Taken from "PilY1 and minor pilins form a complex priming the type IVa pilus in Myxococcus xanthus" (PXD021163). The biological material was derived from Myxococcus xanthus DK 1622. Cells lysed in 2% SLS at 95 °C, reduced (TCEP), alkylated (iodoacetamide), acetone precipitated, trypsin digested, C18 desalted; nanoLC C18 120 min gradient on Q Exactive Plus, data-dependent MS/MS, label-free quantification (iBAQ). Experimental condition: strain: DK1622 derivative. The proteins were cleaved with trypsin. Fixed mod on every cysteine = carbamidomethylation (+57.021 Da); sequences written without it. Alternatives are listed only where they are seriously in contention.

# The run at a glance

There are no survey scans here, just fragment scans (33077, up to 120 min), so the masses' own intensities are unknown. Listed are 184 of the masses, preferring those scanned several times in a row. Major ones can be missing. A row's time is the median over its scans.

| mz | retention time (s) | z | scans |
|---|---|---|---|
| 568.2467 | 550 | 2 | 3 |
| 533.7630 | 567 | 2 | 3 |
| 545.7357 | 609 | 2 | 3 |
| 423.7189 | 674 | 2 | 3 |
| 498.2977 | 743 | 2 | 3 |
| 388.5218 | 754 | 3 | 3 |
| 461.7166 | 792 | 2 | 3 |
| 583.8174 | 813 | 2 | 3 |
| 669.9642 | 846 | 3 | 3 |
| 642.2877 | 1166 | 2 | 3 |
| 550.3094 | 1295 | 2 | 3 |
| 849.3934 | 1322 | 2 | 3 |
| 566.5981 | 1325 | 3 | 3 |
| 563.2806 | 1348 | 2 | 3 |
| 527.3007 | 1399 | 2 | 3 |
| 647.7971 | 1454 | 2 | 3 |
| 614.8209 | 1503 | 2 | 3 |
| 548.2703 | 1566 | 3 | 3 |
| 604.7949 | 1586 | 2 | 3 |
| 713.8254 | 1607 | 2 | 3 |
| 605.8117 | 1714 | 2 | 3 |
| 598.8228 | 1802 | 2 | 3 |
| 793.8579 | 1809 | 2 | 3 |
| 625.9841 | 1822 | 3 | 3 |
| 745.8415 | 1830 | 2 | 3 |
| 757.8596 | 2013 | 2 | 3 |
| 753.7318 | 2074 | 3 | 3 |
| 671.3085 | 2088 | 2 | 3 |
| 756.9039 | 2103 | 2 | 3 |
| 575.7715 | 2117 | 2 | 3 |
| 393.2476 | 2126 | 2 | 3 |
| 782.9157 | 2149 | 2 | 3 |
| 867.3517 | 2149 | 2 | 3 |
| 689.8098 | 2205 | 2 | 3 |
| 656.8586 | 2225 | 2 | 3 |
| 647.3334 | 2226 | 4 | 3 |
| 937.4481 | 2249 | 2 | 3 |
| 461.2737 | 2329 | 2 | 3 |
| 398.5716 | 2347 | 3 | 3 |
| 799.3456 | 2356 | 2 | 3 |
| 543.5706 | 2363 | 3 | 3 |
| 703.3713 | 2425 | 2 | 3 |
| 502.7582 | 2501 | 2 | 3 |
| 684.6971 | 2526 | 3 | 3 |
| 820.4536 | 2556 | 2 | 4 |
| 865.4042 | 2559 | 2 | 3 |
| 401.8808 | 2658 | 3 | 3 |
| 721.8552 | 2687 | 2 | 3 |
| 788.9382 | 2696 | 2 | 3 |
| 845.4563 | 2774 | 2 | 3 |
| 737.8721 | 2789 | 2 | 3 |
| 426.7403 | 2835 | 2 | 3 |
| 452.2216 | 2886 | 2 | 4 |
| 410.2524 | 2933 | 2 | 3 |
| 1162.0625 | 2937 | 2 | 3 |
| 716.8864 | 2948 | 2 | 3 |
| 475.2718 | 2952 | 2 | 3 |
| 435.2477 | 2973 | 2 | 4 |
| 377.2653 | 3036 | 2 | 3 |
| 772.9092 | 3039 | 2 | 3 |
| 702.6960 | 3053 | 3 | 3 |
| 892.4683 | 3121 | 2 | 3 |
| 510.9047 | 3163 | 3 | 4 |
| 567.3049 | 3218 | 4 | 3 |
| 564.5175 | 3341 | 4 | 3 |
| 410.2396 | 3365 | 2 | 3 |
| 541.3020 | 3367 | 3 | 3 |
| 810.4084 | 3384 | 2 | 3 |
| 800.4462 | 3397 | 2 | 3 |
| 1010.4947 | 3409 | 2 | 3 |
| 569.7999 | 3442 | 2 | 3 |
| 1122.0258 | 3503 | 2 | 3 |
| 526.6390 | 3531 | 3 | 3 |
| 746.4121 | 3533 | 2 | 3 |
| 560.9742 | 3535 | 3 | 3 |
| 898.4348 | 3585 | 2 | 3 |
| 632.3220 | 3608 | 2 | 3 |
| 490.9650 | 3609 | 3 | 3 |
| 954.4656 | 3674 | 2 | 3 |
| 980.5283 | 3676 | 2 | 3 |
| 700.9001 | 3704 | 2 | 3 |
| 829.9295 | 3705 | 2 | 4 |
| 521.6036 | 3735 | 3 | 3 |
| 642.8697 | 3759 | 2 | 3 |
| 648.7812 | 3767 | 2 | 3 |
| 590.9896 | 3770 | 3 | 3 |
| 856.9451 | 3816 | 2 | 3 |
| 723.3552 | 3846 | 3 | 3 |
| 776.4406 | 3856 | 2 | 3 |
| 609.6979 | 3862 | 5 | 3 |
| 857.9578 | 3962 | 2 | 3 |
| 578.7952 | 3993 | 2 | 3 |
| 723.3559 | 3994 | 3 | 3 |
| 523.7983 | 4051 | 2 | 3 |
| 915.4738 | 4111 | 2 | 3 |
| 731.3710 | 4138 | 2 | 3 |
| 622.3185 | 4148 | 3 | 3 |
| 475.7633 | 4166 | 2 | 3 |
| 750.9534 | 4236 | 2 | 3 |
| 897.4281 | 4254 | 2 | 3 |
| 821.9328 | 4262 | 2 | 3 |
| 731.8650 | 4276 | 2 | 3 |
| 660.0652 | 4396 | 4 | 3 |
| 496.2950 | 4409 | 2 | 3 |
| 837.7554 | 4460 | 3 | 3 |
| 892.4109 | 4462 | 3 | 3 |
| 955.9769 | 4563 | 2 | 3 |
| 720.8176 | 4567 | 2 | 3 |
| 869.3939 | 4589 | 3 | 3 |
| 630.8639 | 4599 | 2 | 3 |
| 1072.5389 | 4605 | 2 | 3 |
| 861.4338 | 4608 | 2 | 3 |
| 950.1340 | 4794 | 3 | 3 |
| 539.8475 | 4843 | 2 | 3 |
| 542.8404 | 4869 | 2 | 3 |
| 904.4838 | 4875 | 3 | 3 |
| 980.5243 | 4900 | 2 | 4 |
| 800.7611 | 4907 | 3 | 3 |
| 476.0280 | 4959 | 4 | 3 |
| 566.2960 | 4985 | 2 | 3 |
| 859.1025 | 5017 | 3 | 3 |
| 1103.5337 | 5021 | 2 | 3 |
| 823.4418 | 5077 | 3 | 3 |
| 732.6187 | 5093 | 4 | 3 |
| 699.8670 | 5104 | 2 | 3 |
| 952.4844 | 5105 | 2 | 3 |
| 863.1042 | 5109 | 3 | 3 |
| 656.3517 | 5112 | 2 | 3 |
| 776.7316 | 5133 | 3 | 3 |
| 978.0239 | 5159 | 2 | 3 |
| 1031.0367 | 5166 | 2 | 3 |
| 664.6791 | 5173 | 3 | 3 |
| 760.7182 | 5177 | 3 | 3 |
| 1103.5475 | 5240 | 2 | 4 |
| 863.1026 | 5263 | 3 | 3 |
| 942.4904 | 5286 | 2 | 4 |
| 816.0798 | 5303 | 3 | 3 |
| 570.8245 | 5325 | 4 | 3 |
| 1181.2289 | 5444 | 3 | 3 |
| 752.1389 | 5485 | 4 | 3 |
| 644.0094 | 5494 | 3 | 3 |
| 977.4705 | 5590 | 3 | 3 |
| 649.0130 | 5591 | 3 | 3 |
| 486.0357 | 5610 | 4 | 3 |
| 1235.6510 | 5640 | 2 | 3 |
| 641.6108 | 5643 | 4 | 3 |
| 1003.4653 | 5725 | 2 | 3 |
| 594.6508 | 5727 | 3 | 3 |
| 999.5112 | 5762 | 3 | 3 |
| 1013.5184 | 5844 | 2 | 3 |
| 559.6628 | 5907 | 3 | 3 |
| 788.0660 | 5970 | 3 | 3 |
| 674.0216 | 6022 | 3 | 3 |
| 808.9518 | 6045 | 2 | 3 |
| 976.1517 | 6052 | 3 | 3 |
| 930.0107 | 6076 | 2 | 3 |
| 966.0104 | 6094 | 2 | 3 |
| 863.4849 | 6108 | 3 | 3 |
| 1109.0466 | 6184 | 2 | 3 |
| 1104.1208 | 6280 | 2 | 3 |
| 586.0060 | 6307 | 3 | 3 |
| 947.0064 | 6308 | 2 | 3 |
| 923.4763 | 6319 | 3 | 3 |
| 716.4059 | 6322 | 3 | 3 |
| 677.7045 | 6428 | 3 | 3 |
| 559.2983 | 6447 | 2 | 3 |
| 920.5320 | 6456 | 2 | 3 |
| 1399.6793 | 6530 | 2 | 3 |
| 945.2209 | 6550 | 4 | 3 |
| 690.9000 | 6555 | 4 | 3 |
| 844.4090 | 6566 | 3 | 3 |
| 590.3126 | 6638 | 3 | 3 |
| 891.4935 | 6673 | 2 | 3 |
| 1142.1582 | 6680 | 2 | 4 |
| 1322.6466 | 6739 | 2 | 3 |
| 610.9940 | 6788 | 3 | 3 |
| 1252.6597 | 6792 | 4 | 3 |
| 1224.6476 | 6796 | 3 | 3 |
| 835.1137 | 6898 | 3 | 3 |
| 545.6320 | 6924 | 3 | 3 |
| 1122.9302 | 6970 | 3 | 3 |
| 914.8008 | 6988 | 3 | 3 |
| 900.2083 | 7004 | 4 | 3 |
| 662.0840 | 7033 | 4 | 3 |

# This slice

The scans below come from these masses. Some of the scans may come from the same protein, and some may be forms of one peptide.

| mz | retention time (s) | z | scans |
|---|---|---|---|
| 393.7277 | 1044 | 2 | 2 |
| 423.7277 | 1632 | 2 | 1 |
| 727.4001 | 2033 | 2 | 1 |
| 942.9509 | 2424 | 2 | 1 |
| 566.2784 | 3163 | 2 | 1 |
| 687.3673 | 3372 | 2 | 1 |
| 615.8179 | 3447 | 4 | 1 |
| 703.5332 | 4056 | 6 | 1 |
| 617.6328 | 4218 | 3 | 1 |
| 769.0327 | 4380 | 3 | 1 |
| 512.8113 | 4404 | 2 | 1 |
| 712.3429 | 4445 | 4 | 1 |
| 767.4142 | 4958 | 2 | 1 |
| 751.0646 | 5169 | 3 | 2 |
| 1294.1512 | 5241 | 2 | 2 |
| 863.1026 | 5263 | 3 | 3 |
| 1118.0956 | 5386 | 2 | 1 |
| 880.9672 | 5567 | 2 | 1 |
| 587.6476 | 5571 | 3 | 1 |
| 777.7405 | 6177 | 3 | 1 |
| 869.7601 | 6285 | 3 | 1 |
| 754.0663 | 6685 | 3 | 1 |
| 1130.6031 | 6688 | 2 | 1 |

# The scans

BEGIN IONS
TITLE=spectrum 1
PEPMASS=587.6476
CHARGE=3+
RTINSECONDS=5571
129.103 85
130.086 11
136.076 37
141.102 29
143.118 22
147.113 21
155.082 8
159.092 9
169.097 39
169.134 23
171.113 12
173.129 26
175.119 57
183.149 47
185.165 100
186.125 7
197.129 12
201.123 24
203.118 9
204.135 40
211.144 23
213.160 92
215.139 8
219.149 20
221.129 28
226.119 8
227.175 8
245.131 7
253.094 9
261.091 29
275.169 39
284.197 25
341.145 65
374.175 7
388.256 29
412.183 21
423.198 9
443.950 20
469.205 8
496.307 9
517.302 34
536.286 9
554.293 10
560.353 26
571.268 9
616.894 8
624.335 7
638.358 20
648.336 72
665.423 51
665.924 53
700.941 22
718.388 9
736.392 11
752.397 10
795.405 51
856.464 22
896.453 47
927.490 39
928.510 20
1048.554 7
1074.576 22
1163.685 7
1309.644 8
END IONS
Interpretation: VLAPAGDAGLTFMELAGK (99%)
Assignments: a_2 = 185.165; b_2 = 213.160; y_1-H2O = 129.103; y_6 = 648.336; PAGD internal = 341.145; y_7 = 795.405; y_8 = 896.453; y_2 = 204.135; y_3 = 275.169; y_5 = 517.302; y_4 = 388.256; b_3 = 284.197; PAGDA internal = 412.183; y_1 = 147.113; y_1-NH3 = 130.086; b_9 = 752.397; PAG internal = 226.119; y_13 = 1309.644; PAGDAG internal = 469.205; y_2-H2O = 186.125; y_10-H2O = 1048.554; MEL internal = 374.175; b_7 = 624.335

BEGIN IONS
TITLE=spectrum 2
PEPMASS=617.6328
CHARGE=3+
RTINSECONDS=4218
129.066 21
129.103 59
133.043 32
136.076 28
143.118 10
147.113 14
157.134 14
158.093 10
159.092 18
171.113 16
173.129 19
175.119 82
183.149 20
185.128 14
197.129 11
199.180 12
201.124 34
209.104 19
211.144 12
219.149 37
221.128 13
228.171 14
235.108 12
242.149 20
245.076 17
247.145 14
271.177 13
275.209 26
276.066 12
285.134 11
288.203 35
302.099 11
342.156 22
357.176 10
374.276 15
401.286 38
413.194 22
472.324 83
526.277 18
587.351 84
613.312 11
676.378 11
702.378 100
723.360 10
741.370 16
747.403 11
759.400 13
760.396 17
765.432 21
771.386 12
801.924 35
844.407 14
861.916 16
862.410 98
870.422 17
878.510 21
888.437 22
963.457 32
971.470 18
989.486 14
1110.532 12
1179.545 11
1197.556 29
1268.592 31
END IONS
Interpretation: GALGFHASFTCDDALLR (99%)
Assignments: y_6 = 702.378; y_7 = 862.410; y_5 = 587.351; y_4 = 472.324; y_1 = 175.119; y_3 = 401.286; y_2 = 288.203; y_8 = 963.457; immonium C(cam) = 133.043; y_11 = 1268.592; y_10 = 1197.556; GFH internal = 342.156; GFHA internal = 413.194; b_9 = 888.437; b_2 = 129.066; b_3 = 242.149; HA internal = 209.104; b_10-H2O = 971.470; b_9-H2O = 870.422; LG internal = 171.113; y_15^2+ = 861.916; b_8 = 741.370; b_10 = 989.486; AL-CO internal = 157.134; AL internal = 185.128; y_2-NH3 = 271.177; SF internal = 235.108; CD internal = 276.066; y_9 = 1110.532; FH internal = 285.134; y_10-H2O = 1179.545; DDA internal = 302.099; y_1-NH3 = 158.093; b_8-H2O = 723.360; LG-CO internal = 143.118

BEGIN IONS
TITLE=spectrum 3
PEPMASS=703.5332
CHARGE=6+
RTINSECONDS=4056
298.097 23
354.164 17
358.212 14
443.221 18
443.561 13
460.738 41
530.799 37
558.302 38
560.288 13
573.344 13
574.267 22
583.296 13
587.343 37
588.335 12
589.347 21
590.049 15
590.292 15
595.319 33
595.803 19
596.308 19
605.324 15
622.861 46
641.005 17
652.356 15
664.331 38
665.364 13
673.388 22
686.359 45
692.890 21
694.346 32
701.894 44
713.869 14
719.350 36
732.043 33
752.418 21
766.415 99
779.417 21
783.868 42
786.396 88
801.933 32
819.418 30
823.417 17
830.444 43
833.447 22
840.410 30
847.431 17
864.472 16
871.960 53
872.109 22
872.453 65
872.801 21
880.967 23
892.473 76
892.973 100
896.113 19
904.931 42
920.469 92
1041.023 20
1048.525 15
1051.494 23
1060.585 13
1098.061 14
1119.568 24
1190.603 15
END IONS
Interpretation: LDVSAHRPLALATGEAGTVYLCHPFLVHAAQPHQGTQPR (99%)
Assignments: y_16^2+ isotope = 892.973; b_15^2+ = 766.415; y_8 = 920.469; y_20^3+ = 786.396; y_16^2+ = 892.473; b_18-NH3^2+ = 872.453; b_18-H2O^2+ = 871.960; b_12^2+ = 622.861; y_6 = 686.359; b_14^2+ = 701.894; b_17^2+ = 830.444; y_8^2+ = 460.738; y_5 = 558.302; y_12^2+ = 664.331; b_10^2+ = 530.799; b_11^2+ = 587.343; y_19^3+ = 732.043; y_16^3+ = 595.319; b_16^2+ = 801.933; y_18^3+ = 694.346; y_21^3+ = 819.418; y_10 = 1119.568; b_18^2+ = 880.967; CH internal = 298.097; b_13^2+ = 673.388; y_23^3+ = 872.109; b_7 = 779.417; b_14-H2O^2+ = 692.890; y_18^2+ = 1041.023; y_11^2+ isotope = 596.308; y_11^2+ = 595.803; y_12^3+ = 443.221; y_7 = 823.417; y_17^3+ = 641.005; y_9 = 1048.525; y_11 = 1190.603; PFL internal = 358.212; y_13^2+ = 713.869; b_10 = 1060.585; y_10^2+ = 560.288

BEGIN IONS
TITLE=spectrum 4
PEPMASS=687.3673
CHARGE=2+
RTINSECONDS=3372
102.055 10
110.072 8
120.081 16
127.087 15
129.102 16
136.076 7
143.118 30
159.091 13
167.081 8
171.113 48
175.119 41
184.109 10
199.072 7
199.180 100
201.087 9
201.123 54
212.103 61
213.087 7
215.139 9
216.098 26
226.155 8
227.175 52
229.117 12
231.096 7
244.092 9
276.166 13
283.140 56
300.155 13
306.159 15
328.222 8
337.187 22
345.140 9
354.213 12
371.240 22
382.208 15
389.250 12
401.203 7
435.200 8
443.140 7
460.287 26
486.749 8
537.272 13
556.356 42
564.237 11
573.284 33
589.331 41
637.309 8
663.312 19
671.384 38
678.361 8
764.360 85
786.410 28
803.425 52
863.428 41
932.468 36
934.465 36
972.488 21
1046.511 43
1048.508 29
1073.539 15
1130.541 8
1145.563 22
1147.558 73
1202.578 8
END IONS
Interpretation: LLTNEDVEALTR (99%)
Assignments: a_2 = 199.180; y_10 = 1147.558; b_2 = 227.175; y_7 = 803.425; y_9 = 1046.511; y_5 = 589.331; y_1 = 175.119; y_8 = 932.468; y_4 = 460.287; y_3-H2O = 371.240; y_2 = 276.166; VEA internal = 300.155; y_3 = 389.250; immonium E = 102.055; TNE internal = 345.140; y_10-NH3 = 1130.541; b_3 = 328.222; precursor-H2O^2+ = 678.361

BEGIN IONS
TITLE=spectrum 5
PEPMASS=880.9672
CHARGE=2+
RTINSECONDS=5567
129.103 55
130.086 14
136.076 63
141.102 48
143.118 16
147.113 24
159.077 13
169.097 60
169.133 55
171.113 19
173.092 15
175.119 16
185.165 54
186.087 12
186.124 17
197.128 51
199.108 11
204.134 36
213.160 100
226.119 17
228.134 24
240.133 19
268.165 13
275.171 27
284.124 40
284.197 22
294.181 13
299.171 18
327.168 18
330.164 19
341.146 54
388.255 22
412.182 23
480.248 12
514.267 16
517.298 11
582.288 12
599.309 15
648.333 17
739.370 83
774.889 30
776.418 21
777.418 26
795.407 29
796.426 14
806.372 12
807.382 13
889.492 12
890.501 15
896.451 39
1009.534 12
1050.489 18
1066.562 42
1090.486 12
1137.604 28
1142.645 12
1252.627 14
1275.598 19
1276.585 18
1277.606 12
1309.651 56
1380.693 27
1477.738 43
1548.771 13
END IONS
Same neutral mass as scan 1, in a different charge state and at about the same time. The peaks in common include scan 1's y_2, y_3, y_4, y_5, y_6, y_7, y_8 and y_13.
Interpretation: VLAPAGDAGLTFMELAGK (99%)
Assignments: b_2 = 213.160; y_15^2+ = 739.370; AP internal = 169.097; y_13 = 1309.651; y_1-H2O = 129.103; a_2 = 185.165; PAGD internal = 341.146; AP-CO internal = 141.102; y_15 = 1477.738; y_10 = 1066.562; y_8 = 896.451; y_2 = 204.134; y_16^2+ = 774.889; y_7 = 795.407; y_11 = 1137.604; y_3 = 275.171; y_14 = 1380.693; y_1 = 147.113; PAGDA internal = 412.182; y_4 = 388.255; b_3 = 284.197; GL internal = 171.113; APA internal = 240.133; y_2-H2O = 186.124; PAG internal = 226.119; y_6 = 648.333; GL-CO internal = 143.118; y_1-NH3 = 130.086; y_12 = 1252.627; y_16 = 1548.771; y_9 = 1009.534; y_5 = 517.298

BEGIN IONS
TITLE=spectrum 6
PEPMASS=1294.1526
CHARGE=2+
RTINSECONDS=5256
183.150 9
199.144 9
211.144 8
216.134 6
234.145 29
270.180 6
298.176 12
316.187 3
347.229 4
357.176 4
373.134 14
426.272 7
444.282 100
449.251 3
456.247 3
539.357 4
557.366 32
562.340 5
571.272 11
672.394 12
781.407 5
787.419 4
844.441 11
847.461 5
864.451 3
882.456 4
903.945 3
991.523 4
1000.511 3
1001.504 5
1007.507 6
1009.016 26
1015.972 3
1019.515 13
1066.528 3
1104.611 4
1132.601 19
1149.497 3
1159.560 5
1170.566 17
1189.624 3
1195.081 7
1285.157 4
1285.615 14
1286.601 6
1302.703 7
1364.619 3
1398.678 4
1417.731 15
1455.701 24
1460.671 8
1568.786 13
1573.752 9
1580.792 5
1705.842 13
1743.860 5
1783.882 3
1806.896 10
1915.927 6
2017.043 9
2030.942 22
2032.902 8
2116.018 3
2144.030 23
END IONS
Interpretation: VVAGEDPITHLGLDYYGDDLPLSK (99%)
Assignments: y_4 = 444.282; y_5 = 557.366; y_2 = 234.145; y_18^2+ = 1009.016; y_13 = 1455.701; b_20 = 2144.030; b_19 = 2030.942; b_11 = 1132.601; y_10 = 1170.566; b_14 = 1417.731; AGED internal = 373.134; b_10 = 1019.515; y_14 = 1568.786; y_15 = 1705.842; PLS internal = 298.176; y_6 = 672.394; y_8 = 844.441; b_6 = 571.272; y_16 = 1806.896; y_18 = 2017.043; PI-CO internal = 183.150; b_2 = 199.144; PI internal = 211.144; y_4-H2O = 426.272; y_22^2+ = 1195.081; b_13 = 1302.703; b_3 = 270.180; y_2-H2O = 216.134; y_9 = 1007.507; b_16 = 1743.860; b_8 = 781.407; b_10-H2O = 1001.504; b_15 = 1580.792; y_21^2+ = 1159.560; a_10 = 991.523; y_12 = 1398.678; a_11 = 1104.611; y_3 = 347.229; VAGE internal = 357.176; y_5-H2O = 539.357; y_7 = 787.419; b_9 = 882.456; b_12 = 1189.624; a_20 = 2116.018; b_9-H2O = 864.451; b_19^2+ = 1015.972; y_16^2+ = 903.945; y_18-NH3^2+ = 1000.511; y_19^2+ = 1066.528; b_5 = 456.247; PITH internal = 449.251

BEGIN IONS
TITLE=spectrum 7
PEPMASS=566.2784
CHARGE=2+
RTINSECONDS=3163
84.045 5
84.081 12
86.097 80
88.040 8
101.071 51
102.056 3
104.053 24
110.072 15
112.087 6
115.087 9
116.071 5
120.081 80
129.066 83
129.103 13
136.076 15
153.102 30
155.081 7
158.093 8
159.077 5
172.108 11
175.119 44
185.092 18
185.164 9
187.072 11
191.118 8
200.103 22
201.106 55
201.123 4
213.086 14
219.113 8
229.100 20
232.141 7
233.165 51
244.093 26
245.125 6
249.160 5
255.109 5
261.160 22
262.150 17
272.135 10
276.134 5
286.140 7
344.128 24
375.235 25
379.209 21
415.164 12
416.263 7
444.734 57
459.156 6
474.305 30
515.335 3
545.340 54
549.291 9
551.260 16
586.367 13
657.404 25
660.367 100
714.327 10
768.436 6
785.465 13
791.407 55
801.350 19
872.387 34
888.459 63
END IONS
Interpretation: GADPMDAVLSR (99%)
Assignments: y_6 = 660.367; b_2 = 129.066; immonium L/I = 86.097; y_8 = 888.459; y_8^2+ = 444.734; PM-CO internal = 201.106; y_7 = 791.407; y_5 = 545.340; a_2 = 101.071; y_1 = 175.119; y_4 = 474.305; b_3 = 244.093; y_3 = 375.235; DPM internal = 344.128; immonium M = 104.053; PM internal = 229.100; DP-CO internal = 185.092; y_2 = 262.150; DP internal = 213.086; ADPM internal = 415.164; AD internal = 187.072; immonium D = 88.040; y_1-NH3 = 158.093; DAV internal = 286.140; immonium R-NH3 = 112.087; y_2-NH3 = 245.125; DPMD internal = 459.156; AD-CO internal = 159.077; LS internal = 201.123

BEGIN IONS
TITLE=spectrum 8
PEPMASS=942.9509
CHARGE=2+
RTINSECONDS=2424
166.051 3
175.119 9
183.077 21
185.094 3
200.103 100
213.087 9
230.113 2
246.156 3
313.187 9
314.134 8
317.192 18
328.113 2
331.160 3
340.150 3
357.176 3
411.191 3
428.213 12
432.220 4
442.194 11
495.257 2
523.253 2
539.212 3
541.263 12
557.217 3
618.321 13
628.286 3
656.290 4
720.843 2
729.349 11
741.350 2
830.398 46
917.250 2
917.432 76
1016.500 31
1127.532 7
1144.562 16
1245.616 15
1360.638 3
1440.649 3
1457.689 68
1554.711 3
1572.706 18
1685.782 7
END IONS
Interpretation: AQIDPDTQVSPDSVDAAR (99%)
Assignments: b_2 = 200.103; y_9 = 917.432; y_14 = 1457.689; y_8 = 830.398; y_10 = 1016.500; b_2-NH3 = 183.077; y_3 = 317.192; y_15 = 1572.706; y_11 = 1144.562; y_12 = 1245.616; y_6 = 618.321; b_4 = 428.213; PDTQV internal = 541.263; PDTQ internal = 442.194; y_14^2+ = 729.349; DP internal = 213.087; b_3 = 313.187; y_1 = 175.119; PDT internal = 314.134; y_16 = 1685.782; y_11-NH3 = 1127.532; y_4 = 432.220; y_15-H2O = 1554.711; QID internal = 357.176; y_13 = 1360.638; b_4-NH3 = 411.191; SP internal = 185.094; y_14-NH3 = 1440.649; y_2 = 246.156; DPD internal = 328.113; b_7 = 741.350; y_14-NH3^2+ = 720.843; TQ internal = 230.113

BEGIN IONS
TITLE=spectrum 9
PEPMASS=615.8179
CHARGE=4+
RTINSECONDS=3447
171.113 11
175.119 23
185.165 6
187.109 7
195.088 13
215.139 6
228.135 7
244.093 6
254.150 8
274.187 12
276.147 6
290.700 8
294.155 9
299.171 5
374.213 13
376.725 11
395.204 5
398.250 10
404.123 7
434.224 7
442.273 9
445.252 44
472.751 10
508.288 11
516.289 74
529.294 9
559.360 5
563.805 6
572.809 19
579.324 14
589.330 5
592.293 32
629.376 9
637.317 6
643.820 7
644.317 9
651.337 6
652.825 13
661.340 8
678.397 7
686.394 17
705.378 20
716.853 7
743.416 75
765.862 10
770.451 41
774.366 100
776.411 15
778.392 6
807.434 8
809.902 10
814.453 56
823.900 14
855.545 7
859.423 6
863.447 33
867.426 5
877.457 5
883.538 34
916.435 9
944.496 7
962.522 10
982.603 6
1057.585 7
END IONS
Interpretation: HGVTLAVEHLSCQDVAGGLAAQAR (99%)
Assignments: b_14^2+ = 774.366; y_8 = 743.416; y_5 = 516.289; y_9 = 814.453; y_4 = 445.252; b_17^3+ = 592.293; y_1 = 175.119; b_11^2+ = 572.809; y_7 = 686.394; b_6 = 579.324; b_15^2+ = 823.900; y_3 = 374.213; b_12^2+ = 652.825; b_2 = 195.088; b_5 = 508.288; AV internal = 171.113; b_9^2+ = 472.751; b_14-NH3^2+ = 765.862; b_3 = 294.155; b_10^2+ = 529.294; y_6 = 629.376; b_12-H2O^2+ isotope = 644.317; b_18^2+ = 916.435; b_8 = 807.434; b_12-H2O^2+ = 643.820; CQD internal = 404.123; b_7 = 678.397; b_10 = 1057.585; b_9 = 944.496; VAG internal = 228.135; b_13^2+ = 716.853; b_11-H2O^2+ = 563.805; TL internal = 215.139; QD internal = 244.093; b_16^2+ = 859.423; b_3-H2O = 276.147; b_4 = 395.204; AGGL internal = 299.171

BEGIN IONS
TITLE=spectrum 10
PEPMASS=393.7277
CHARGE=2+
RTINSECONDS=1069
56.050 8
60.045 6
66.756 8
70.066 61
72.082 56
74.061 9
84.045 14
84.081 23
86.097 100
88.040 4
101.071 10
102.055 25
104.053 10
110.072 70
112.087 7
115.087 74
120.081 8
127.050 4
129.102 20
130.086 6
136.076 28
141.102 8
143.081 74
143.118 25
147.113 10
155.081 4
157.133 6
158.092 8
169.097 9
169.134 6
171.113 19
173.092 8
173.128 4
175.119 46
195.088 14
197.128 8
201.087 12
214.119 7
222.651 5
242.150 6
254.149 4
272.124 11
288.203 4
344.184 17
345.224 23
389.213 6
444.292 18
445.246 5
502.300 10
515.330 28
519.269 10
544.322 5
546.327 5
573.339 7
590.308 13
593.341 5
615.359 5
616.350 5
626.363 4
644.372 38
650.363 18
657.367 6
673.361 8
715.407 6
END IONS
Interpretation: AAEAVGLR (99%)
Assignments: immonium L/I = 86.097; a_2 = 115.087; b_2 = 143.081; immonium V = 72.082; y_1 = 175.119; y_6 = 644.372; y_5 = 515.330; immonium E = 102.055; AV-CO internal = 143.118; y_3 = 345.224; AV internal = 171.113; y_4 = 444.292; immonium E-H2O = 84.045; AE internal = 201.087; b_3 = 272.124; AE-CO internal = 173.092; y_1-NH3 = 158.092; immonium R-NH3 = 112.087; y_7 = 715.407; y_4^2+ = 222.651; y_2 = 288.203; y_6-H2O = 626.363

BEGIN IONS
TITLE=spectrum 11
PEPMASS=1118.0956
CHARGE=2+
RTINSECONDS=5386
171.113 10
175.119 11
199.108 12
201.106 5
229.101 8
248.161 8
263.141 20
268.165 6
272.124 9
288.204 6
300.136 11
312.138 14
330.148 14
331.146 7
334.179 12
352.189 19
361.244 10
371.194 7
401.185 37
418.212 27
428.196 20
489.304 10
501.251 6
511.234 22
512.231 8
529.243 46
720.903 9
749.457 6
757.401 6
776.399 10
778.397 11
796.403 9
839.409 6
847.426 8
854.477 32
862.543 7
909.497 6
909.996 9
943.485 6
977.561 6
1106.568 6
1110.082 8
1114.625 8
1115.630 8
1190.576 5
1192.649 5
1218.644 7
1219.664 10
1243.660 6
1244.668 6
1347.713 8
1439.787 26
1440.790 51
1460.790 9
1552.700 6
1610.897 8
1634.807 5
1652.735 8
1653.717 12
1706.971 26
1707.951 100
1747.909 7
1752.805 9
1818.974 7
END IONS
Interpretation: TPMAQPGLPVEHDLFIQLTK (99%)
Assignments: b_5 = 529.243; b_4 = 401.185; y_12 = 1439.787; b_5-H2O = 511.234; PMAQ internal = 428.196; b_3-H2O = 312.138; b_3 = 330.148; b_2 = 199.108; b_8-H2O = 778.397; PMA internal = 300.136; a_2 = 171.113; y_3 = 361.244; y_4 = 489.304; y_16-NH3^2+ isotope = 909.996; b_8 = 796.403; y_9 isotope = 1115.630; y_2 = 248.161; y_9 = 1114.625; y_7 = 862.543; PGL internal = 268.165; y_10 isotope = 1244.668; y_6 = 749.457; y_10 = 1243.660; y_8 = 977.561; y_16-NH3^2+ = 909.497; a_5 = 501.251

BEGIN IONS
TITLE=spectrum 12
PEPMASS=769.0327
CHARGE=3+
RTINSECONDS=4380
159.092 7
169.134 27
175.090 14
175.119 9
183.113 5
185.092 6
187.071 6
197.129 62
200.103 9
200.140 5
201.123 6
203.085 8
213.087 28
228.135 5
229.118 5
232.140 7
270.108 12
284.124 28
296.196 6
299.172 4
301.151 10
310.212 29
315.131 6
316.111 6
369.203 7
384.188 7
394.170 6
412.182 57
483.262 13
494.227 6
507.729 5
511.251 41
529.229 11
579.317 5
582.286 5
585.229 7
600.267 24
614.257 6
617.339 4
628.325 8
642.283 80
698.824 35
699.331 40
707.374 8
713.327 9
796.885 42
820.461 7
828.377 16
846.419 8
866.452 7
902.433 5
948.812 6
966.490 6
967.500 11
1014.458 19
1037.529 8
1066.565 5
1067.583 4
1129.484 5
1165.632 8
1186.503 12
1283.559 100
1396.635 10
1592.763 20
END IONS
Interpretation: MAPDAQVPVLPGDWEVACHGR (99%)
Assignments: y_11 = 1283.559; y_11^2+ = 642.283; VP internal = 197.129; PDAQ internal = 412.182; y_14^2+ = 796.885; PDAQV internal = 511.251; y_6 = 699.331; y_12^2+ = 698.824; PVL internal = 310.212; APD internal = 284.124; PD internal = 213.087; VP-CO internal = 169.134; y_5 = 600.267; y_14 = 1592.763; y_8 = 1014.458; y_7 = 828.377; a_2 = 175.090; PGD internal = 270.108; y_10 = 1186.503; y_4 = 529.229; y_12 = 1396.635; AQ internal = 200.103; b_7 = 713.327; y_1 = 175.119; y_15^2+ = 846.419; b_2 = 203.085; PGDWE internal = 585.229; y_3 = 369.203; immonium W = 159.092; y_2 = 232.140; DA internal = 187.071; EV-CO internal = 201.123; DAQ internal = 315.131; VPV internal = 296.196; b_6 = 614.257; PD-CO internal = 185.092; EV internal = 229.118; QV-CO internal = 200.140; QV internal = 228.135; y_9 = 1129.484; y_8^2+ = 507.729; PVLPGD internal = 579.317; AQV internal = 299.172

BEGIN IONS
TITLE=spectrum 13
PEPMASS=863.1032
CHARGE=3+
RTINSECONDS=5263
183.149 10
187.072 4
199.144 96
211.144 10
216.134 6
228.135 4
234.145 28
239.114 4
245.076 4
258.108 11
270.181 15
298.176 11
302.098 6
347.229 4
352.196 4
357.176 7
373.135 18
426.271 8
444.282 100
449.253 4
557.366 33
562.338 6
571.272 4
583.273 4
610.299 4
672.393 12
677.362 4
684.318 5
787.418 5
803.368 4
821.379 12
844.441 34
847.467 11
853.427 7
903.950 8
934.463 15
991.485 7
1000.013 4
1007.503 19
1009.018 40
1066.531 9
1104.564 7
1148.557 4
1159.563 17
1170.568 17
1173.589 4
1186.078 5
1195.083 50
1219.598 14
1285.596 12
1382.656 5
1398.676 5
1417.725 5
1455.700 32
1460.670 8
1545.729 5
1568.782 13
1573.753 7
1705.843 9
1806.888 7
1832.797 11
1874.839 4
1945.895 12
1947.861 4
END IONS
Same neutral mass as scan 6, at another charge and at about the same time. Recurring here: scan 6's y_14, y_15, y_16, y_16^2+, y_18^2+, y_19^2+, y_21^2+ and y_22^2+.
Interpretation: VVAGEDPITHLGLDYYGDDLPLSK (99%)
Assignments: y_4 = 444.282; b_2 = 199.144; y_22^2+ = 1195.083; y_18^2+ = 1009.018; y_8 = 844.441; y_5 = 557.366; y_13 = 1455.700; y_2 = 234.145; y_9 = 1007.503; AGED internal = 373.135; y_21^2+ = 1159.563; y_10 = 1170.568; b_3 = 270.181; y_14 = 1568.782; y_6 = 672.393; y_11 = 1285.596; AGE internal = 258.108; PLS internal = 298.176; PI-CO internal = 183.149; PI internal = 211.144; y_19^2+ = 1066.531; y_15 = 1705.843; y_4-H2O = 426.271; y_16^2+ = 903.950; y_15^2+ = 853.427; VAGE internal = 357.176; y_16 = 1806.888; PITHL internal = 562.338; y_2-H2O = 216.134; GED internal = 302.098; y_7 = 787.418; y_12 = 1398.676; y_22-H2O^2+ = 1186.078; b_14 = 1417.725; PITH internal = 449.253; y_3 = 347.229; ED internal = 245.076; VAG internal = 228.135; ITH internal = 352.196; GE internal = 187.072; y_18-H2O^2+ = 1000.013; b_6 = 571.272; TH internal = 239.114

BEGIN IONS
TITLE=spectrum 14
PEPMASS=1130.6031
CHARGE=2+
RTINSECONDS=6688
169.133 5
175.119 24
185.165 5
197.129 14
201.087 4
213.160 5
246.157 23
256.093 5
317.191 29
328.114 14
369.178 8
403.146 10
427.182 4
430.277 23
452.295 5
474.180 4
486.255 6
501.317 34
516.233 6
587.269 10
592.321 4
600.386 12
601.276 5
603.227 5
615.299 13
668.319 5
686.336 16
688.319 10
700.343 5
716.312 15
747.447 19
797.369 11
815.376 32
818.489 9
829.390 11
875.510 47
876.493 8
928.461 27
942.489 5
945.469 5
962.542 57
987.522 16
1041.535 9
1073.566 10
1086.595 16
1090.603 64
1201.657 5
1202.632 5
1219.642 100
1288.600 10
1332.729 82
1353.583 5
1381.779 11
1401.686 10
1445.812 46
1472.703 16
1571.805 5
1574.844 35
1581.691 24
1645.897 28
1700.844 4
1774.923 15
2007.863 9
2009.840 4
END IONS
Interpretation: VLDSAEAELLEQSGAFVALAAR (90%)
Assignments: y_12 = 1219.642; y_13 = 1332.729; y_11 = 1090.603; y_10 = 962.542; y_9 = 875.510; y_14 = 1445.812; y_15 = 1574.844; y_5 = 501.317; b_8 = 815.376; y_3 = 317.191; y_16 = 1645.897; b_9 = 928.461; y_1 = 175.119; y_2 = 246.157; y_4 = 430.277; y_7 = 747.447; b_7 = 686.336; y_17 = 1774.923; b_6 = 615.299; y_6 = 600.386; b_8-H2O = 797.369; DSAE internal = 403.146; y_11-NH3 = 1073.566; y_8 = 818.489; b_5 = 486.255; b_2 = 213.160; b_7-H2O = 668.319; a_2 = 185.165; AE internal = 201.087

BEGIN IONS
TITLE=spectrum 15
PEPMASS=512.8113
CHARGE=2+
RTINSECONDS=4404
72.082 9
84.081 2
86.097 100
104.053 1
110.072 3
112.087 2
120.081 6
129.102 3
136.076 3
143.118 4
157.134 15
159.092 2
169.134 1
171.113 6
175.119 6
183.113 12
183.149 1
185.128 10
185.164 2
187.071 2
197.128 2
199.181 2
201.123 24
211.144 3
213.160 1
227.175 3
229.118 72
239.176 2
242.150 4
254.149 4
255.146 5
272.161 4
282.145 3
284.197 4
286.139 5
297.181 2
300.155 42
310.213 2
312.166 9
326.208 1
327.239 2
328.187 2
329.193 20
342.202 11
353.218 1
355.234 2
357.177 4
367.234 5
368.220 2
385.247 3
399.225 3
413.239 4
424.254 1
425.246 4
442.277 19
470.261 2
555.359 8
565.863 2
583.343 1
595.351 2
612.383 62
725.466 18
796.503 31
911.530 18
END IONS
Interpretation: LDALGLLGPR (99%)
Assignments: immonium L/I = 86.097; b_2 = 229.118; y_6 = 612.383; b_3 = 300.155; y_8 = 796.503; a_2 = 201.123; y_3 = 329.193; y_4 = 442.277; y_7 = 725.466; y_9 = 911.530; AL-CO internal = 157.134; AL internal = 185.128; y_3-NH3 = 312.166; y_5 = 555.359; LG internal = 171.113; y_1 = 175.119; y_2-NH3 = 255.146; LGL internal = 284.197; DALG internal = 357.177; y_4-NH3 = 425.246; a_3 = 272.161; b_4 = 413.239; LG-CO internal = 143.118; ALG internal = 242.150; a_4 = 385.247; b_3-H2O = 282.145; LL internal = 227.175; LL-CO internal = 199.181; b_5 = 470.261; DA internal = 187.071; ALGL internal = 355.234; immonium R-NH3 = 112.087; y_6-NH3 = 595.351; b_6 = 583.343

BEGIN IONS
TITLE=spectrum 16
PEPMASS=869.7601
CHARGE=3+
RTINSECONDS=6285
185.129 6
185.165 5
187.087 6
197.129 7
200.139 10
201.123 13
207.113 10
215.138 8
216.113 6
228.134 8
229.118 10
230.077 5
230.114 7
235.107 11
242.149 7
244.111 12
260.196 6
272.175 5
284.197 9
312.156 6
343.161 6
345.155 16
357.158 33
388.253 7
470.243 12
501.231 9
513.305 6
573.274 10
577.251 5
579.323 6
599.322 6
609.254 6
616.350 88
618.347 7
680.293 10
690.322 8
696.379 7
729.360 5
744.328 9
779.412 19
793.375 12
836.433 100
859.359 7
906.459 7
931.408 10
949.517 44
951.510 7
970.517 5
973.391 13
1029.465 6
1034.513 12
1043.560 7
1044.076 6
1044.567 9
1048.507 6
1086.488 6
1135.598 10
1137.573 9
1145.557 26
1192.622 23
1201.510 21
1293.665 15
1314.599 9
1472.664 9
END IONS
Interpretation: GDAKEGWDNIDITGWLGYPMQIK (99%)
Assignments: y_7 = 836.433; y_5 = 616.350; y_8 = 949.517; PMQ internal = 357.158; y_10 = 1192.622; b_11 = 1201.510; y_6 = 779.412; TGW internal = 345.155; y_11 = 1293.665; b_9 = 973.391; ID-CO internal = 201.123; PMQI internal = 470.243; y_9 = 1135.598; AK internal = 200.139; ID internal = 229.118; b_14 = 1472.664; b_7 = 744.328; b_5 = 501.231; b_12 = 1314.599; NI internal = 228.134; IT internal = 215.138; IT-H2O internal = 197.129; y_3 = 388.253; b_8 = 859.359; QI internal = 242.149; b_10 = 1086.488; DNI internal = 343.161; y_2 = 260.196; y_5-NH3 = 599.322; DN internal = 230.077

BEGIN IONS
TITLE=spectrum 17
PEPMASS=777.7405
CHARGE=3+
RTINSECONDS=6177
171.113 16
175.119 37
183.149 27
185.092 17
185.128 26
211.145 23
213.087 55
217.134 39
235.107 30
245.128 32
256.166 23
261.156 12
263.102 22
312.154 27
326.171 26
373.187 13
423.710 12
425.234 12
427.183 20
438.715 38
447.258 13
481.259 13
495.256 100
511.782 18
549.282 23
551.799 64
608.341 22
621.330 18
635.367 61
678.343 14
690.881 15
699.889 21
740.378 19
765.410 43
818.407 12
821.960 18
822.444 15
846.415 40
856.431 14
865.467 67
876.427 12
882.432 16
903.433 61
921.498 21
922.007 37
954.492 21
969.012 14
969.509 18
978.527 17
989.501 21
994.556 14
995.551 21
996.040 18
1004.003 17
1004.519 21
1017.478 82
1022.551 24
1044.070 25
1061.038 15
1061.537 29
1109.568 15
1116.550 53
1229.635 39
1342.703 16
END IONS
Interpretation: LPDVDGALAHLLVNGPAELCTR (99%)
Assignments: b_10^2+ = 495.256; y_9 = 1017.478; b_11^2+ = 551.799; y_8 = 903.433; PD internal = 213.087; y_10 = 1116.550; y_7 = 846.415; y_11 = 1229.635; y_1 = 175.119; y_20^2+ isotope = 1061.537; a_2 = 183.149; PDV internal = 312.154; b_3 = 326.171; AL internal = 185.128; y_4 = 549.282; ALA internal = 256.166; b_2 = 211.145; b_12^2+ = 608.341; b_10 = 989.501; PDVD internal = 427.183; PD-CO internal = 185.092; y_12 = 1342.703; y_21^2+ = 1109.568; y_20^2+ = 1061.038; y_7^2+ = 423.710; b_4 = 425.234

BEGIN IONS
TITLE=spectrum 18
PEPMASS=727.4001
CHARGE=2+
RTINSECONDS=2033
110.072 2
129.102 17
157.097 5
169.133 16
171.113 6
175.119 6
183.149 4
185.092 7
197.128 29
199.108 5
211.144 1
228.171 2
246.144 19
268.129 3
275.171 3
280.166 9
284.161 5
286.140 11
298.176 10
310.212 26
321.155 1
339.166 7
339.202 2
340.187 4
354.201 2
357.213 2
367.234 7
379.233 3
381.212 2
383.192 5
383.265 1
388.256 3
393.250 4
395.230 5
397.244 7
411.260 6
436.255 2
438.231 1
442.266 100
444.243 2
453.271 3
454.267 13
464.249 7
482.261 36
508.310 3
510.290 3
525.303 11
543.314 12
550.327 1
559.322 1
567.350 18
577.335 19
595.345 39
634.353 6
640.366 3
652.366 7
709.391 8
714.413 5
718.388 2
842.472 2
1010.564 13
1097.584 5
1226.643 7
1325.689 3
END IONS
Interpretation: KVESPAGAPVELTR (90%)
Assignments: y_10 = 1010.564; y_12 = 1226.643; y_1 = 175.119; y_6 = 714.413; y_11 = 1097.584; b_3-NH3 = 340.187; b_3 = 357.213; b_4 = 444.243; y_8 = 842.472; b_2 = 228.171; b_3-H2O = 339.202; b_2-NH3 = 211.144

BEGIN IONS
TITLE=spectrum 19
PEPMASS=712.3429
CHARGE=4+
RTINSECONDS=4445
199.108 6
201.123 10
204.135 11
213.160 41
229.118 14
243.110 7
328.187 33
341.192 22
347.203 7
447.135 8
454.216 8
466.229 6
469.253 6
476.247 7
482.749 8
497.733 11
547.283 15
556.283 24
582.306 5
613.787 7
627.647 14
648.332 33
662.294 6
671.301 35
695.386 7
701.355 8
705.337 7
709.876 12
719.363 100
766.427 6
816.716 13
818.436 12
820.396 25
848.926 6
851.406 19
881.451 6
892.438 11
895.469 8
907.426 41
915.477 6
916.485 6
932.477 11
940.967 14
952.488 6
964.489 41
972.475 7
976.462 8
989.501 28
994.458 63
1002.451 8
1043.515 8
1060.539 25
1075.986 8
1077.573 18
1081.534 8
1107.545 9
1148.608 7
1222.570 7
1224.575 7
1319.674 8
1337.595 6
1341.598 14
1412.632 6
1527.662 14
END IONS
Interpretation: VLDAPTVFHLAESEDDLSSTYSQHGK (99%)
Assignments: y_9 = 994.458; y_8 = 907.426; b_2 = 213.160; b_3 = 328.187; y_7 = 820.396; y_5 = 556.283; y_3 = 341.192; y_22^3+ = 816.716; y_9^2+ = 497.733; y_2 = 204.135; y_10 = 1107.545; y_19^2+ = 1075.986; y_18^2+ = 1002.451; SEDD internal = 447.135; y_8^2+ = 454.216; y_22^2+ = 1224.575; PTVFHL internal = 695.386; y_11 = 1222.570; y_12 = 1337.595; y_4 = 469.253; PTVFH internal = 582.306
Likely also present: KNFQGFELIAGNVATAEATR (3+), giving y_3 = 347.203; y_4 = 476.247; y_5 = 547.283; y_6 = 648.332; y_7 = 719.363; y_8 = 818.436; b_7 = 851.406; y_9 = 932.477; b_8 = 964.489; y_10 = 989.501; y_11 = 1060.539; b_9 = 1077.573; b_10 = 1148.608; b_12 = 1319.674

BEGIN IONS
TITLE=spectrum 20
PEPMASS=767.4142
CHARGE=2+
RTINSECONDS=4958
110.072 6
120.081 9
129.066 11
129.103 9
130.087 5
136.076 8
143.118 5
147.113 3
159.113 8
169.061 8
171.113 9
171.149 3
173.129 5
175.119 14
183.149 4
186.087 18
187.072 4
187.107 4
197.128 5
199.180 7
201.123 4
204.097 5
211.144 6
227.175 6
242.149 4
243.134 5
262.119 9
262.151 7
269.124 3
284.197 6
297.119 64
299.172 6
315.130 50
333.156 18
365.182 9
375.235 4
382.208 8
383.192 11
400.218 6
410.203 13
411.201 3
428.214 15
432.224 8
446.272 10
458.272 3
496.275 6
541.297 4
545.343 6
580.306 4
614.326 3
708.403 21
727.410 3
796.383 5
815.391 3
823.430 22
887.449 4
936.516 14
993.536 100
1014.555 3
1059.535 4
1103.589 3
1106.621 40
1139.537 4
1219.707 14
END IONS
Interpretation: EGQLLGLDYVALSR (99%)
Assignments: y_9 = 993.536; b_3-H2O = 297.119; b_3 = 315.130; y_10 = 1106.621; y_7 = 823.430; y_6 = 708.403; GQ internal = 186.087; b_4 = 428.214; y_11 = 1219.707; y_1 = 175.119; y_8 = 936.516; b_4-H2O = 410.203; y_4 = 446.272; LG internal = 171.113; b_2-H2O = 169.061; immonium Y = 136.076; LL-CO internal = 199.180; y_2 = 262.151; a_4 = 400.218; GQL internal = 299.172; LLG internal = 284.197; LL internal = 227.175; y_5 = 545.343; LS-CO internal = 173.129; LG-CO internal = 143.118; b_5 = 541.297; QL internal = 242.149; LS internal = 201.123; y_3 = 375.235; b_2 = 187.072; b_6-H2O = 580.306

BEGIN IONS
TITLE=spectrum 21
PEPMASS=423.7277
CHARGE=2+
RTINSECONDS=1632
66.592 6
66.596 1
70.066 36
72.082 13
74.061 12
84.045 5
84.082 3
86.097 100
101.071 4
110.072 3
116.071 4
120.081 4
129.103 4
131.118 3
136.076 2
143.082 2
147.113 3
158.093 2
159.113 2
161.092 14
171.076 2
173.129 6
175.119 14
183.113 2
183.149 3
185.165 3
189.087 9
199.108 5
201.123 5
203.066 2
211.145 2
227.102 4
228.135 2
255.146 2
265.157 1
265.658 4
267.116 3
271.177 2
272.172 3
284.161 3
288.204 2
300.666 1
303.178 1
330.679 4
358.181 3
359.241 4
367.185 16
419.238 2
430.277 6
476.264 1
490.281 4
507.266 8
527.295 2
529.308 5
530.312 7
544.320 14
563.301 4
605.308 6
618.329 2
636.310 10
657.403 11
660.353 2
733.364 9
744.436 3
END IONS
Interpretation: LDQAFPR (95%)
Assignments: immonium L/I = 86.097; immonium P = 70.066; y_6^2+ = 367.185; y_1 = 175.119; y_6 = 733.364; a_2 = 201.123; immonium Q-NH3 = 84.045; immonium F = 120.081; immonium Q = 101.071; y_4 = 490.281; y_2 = 272.172; y_6-H2O^2+ = 358.181; y_1-NH3 = 158.093; y_2-NH3 = 255.146; y_3 = 419.238
Likely also present: TSLNAALR (2+), giving b_2 = 189.087; y_2 = 288.204; y_3 = 359.241; y_4 = 430.277; y_5 = 544.320; y_6 = 657.403; y_7 = 744.436

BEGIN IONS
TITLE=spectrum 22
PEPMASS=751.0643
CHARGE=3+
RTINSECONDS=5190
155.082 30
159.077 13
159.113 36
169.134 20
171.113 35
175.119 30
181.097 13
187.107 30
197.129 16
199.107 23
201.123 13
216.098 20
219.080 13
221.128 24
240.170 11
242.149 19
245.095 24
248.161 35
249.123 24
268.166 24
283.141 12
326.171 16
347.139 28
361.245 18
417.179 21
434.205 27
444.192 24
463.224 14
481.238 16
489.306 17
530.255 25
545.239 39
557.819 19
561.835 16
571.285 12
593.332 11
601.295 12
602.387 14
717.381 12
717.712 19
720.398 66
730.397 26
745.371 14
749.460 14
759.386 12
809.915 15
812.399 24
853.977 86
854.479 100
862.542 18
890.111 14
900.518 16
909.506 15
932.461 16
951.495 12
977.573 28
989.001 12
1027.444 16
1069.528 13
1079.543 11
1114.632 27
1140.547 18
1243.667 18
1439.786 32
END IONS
Relative to scan 11, this peptide measures about 15.99 Da heavier. Shared peaks include scan 11's y_3, y_4, y_6, y_7, y_8, y_9, y_10 and y_12. Moved by the same mass: scan 11's b_4 to 417.179, b_5 to 545.239, b_8 to 812.399.
Interpretation: TPM[Oxidation]AQPGLPVEHDLFIQLTK (99%)
Assignments: y_15^2+ isotope = 854.479; y_15^2+ = 853.977; y_12^2+ = 720.398; b_5 = 545.239; a_2 = 171.113; y_2 = 248.161; y_12 = 1439.786; M[Oxidation]AQ internal = 347.139; y_8 = 977.573; y_9 = 1114.632; PGL internal = 268.166; b_8 = 812.399; PM[Oxidation]AQ internal = 444.192; b_2 = 199.107; b_4 = 417.179; y_9^2+ = 557.819; y_19^3+ isotope = 717.712; y_10 = 1243.667; y_7 = 862.542; y_3 = 361.245; y_4 = 489.306; PVE internal = 326.171; b_5-CH4SO = 481.238; y_6 = 749.460; y_5 = 602.387; b_2-H2O = 181.097; QPG internal = 283.141; y_19^3+ = 717.381; PGLPVE internal = 593.332

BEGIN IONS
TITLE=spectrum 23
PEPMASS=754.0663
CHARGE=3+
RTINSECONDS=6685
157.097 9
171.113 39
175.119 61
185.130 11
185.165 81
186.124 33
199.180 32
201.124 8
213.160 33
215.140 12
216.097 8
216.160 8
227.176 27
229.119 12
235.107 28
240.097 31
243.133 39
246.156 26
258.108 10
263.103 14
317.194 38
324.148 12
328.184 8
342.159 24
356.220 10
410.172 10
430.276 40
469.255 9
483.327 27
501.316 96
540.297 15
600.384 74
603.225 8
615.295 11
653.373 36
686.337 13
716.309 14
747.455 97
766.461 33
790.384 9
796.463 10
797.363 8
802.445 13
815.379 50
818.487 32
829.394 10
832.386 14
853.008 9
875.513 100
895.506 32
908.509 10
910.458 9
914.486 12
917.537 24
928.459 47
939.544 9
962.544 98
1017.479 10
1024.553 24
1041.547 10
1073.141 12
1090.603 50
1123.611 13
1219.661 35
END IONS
Same neutral mass as scan 14, at another charge and at about the same time. Shared peaks include scan 14's y_4, y_5, y_6, y_7, y_8, y_9, y_10 and y_11.
Interpretation: VLDSAEAELLEQSGAFVALAAR (99%)
Assignments: y_9 = 875.513; y_10 = 962.544; y_7 = 747.455; y_5 = 501.316; a_2 = 185.165; y_6 = 600.384; y_1 = 175.119; y_11 = 1090.603; b_8 = 815.379; b_9 = 928.459; y_4 = 430.276; EL internal = 243.133; VA internal = 171.113; y_3 = 317.194; b_2 = 213.160; LL-CO internal = 199.180; y_8 = 818.487; EQ-H2O internal = 240.097; LL internal = 227.176; y_2 = 246.156; b_7 = 686.337; EL-CO internal = 215.140; y_18-H2O^2+ = 914.486; LD internal = 229.119; AL internal = 185.130; b_6 = 615.295; EQ internal = 258.108; b_10 = 1041.547; ELL internal = 356.220; b_9-H2O = 910.458; LD-CO internal = 201.124; b_8-H2O = 797.363; QS internal = 216.097; b_3 = 328.184

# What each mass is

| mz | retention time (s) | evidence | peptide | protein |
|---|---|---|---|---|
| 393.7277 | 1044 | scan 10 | AAEAVGLR | Amidohydrolase domain protein (Q1D251) |
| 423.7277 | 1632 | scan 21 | LDQAFPR | Phytanoyl-CoA dioxygenase (Q1D3S4) |
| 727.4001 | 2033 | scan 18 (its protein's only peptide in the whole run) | KVESPAGAPVELTR | phoP3 (rests on one peptide) |
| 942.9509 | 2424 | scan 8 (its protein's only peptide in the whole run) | AQIDPDTQVSPDSVDAAR | Histone deacetylase family protein (Q1CZX8) (rests on one peptide) |
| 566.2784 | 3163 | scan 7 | GADPMDAVLSR | Amidohydrolase domain protein (Q1D251) |
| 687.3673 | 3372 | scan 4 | LLTNEDVEALTR | Amidohydrolase domain protein (Q1D251) |
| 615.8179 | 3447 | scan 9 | HGVTLAVEHLSCQDVAGGLAAQAR | Amidohydrolase domain protein (Q1D251) |
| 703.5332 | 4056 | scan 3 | LDVSAHRPLALATGEAGTVYLCHPFLVHAAQPHQGTQPR | Phytanoyl-CoA dioxygenase (Q1D3S4) |
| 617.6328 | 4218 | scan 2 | GALGFHASFTCDDALLR | Amidohydrolase domain protein (Q1D251) |
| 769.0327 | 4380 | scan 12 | MAPDAQVPVLPGDWEVACHGR | Amidohydrolase domain protein (Q1D251) |
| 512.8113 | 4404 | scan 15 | LDALGLLGPR | Amidohydrolase domain protein (Q1D251) |
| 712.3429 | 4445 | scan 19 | VLDAPTVFHLAESEDDLSSTYSQHGK | Amidohydrolase domain protein (Q1D251) |
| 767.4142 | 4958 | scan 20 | EGQLLGLDYVALSR | Amidohydrolase domain protein (Q1D251) |
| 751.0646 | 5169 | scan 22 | TPM[Oxidation]AQPGLPVEHDLFIQLTK | Myo-inositol-1-phosphate synthase (Q1DF51) |
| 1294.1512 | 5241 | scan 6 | VVAGEDPITHLGLDYYGDDLPLSK | Myo-inositol-1-phosphate synthase (Q1DF51) |
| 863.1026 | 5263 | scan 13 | VVAGEDPITHLGLDYYGDDLPLSK | Myo-inositol-1-phosphate synthase (Q1DF51) |
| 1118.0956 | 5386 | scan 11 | TPMAQPGLPVEHDLFIQLTK | Myo-inositol-1-phosphate synthase (Q1DF51) |
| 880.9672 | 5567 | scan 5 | VLAPAGDAGLTFMELAGK | Phytanoyl-CoA dioxygenase (Q1D3S4) |
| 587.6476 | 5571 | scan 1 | VLAPAGDAGLTFMELAGK | Phytanoyl-CoA dioxygenase (Q1D3S4) |
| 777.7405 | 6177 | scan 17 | LPDVDGALAHLLVNGPAELCTR | Amidohydrolase domain protein (Q1D251) |
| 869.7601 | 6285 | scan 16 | GDAKEGWDNIDITGWLGYPMQIK | Myo-inositol-1-phosphate synthase (Q1DF51) |
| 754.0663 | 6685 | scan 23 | VLDSAEAELLEQSGAFVALAAR | Amidohydrolase domain protein (Q1D251) |
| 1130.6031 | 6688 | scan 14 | VLDSAEAELLEQSGAFVALAAR | Amidohydrolase domain protein (Q1D251) |

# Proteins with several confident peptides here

- Scans 1, 3, 5 and 21: 3 peptides of Phytanoyl-CoA dioxygenase (MXAN_4531, Q1D3S4). These scans cover residues 19-25 and 167-223 of its 261 residues.
- Scans 2, 4, 7, 9, 10, 12, 14, 15, 17, 19, 20 and 23: 11 peptides of Amidohydrolase domain protein (MXAN_5118, Q1D251). These scans cover residues 35-55, 98-109, 118-149, 187-203, 211-236, 242-251, 259-280, 288-298, 332-353 and 411-424 of its 441 residues.
- Scans 6, 11, 13, 16 and 22: 3 peptides of Myo-inositol-1-phosphate synthase (MXAN_0452, Q1DF51). These scans cover residues 330-352, 395-414 and 421-444 of its 444 residues.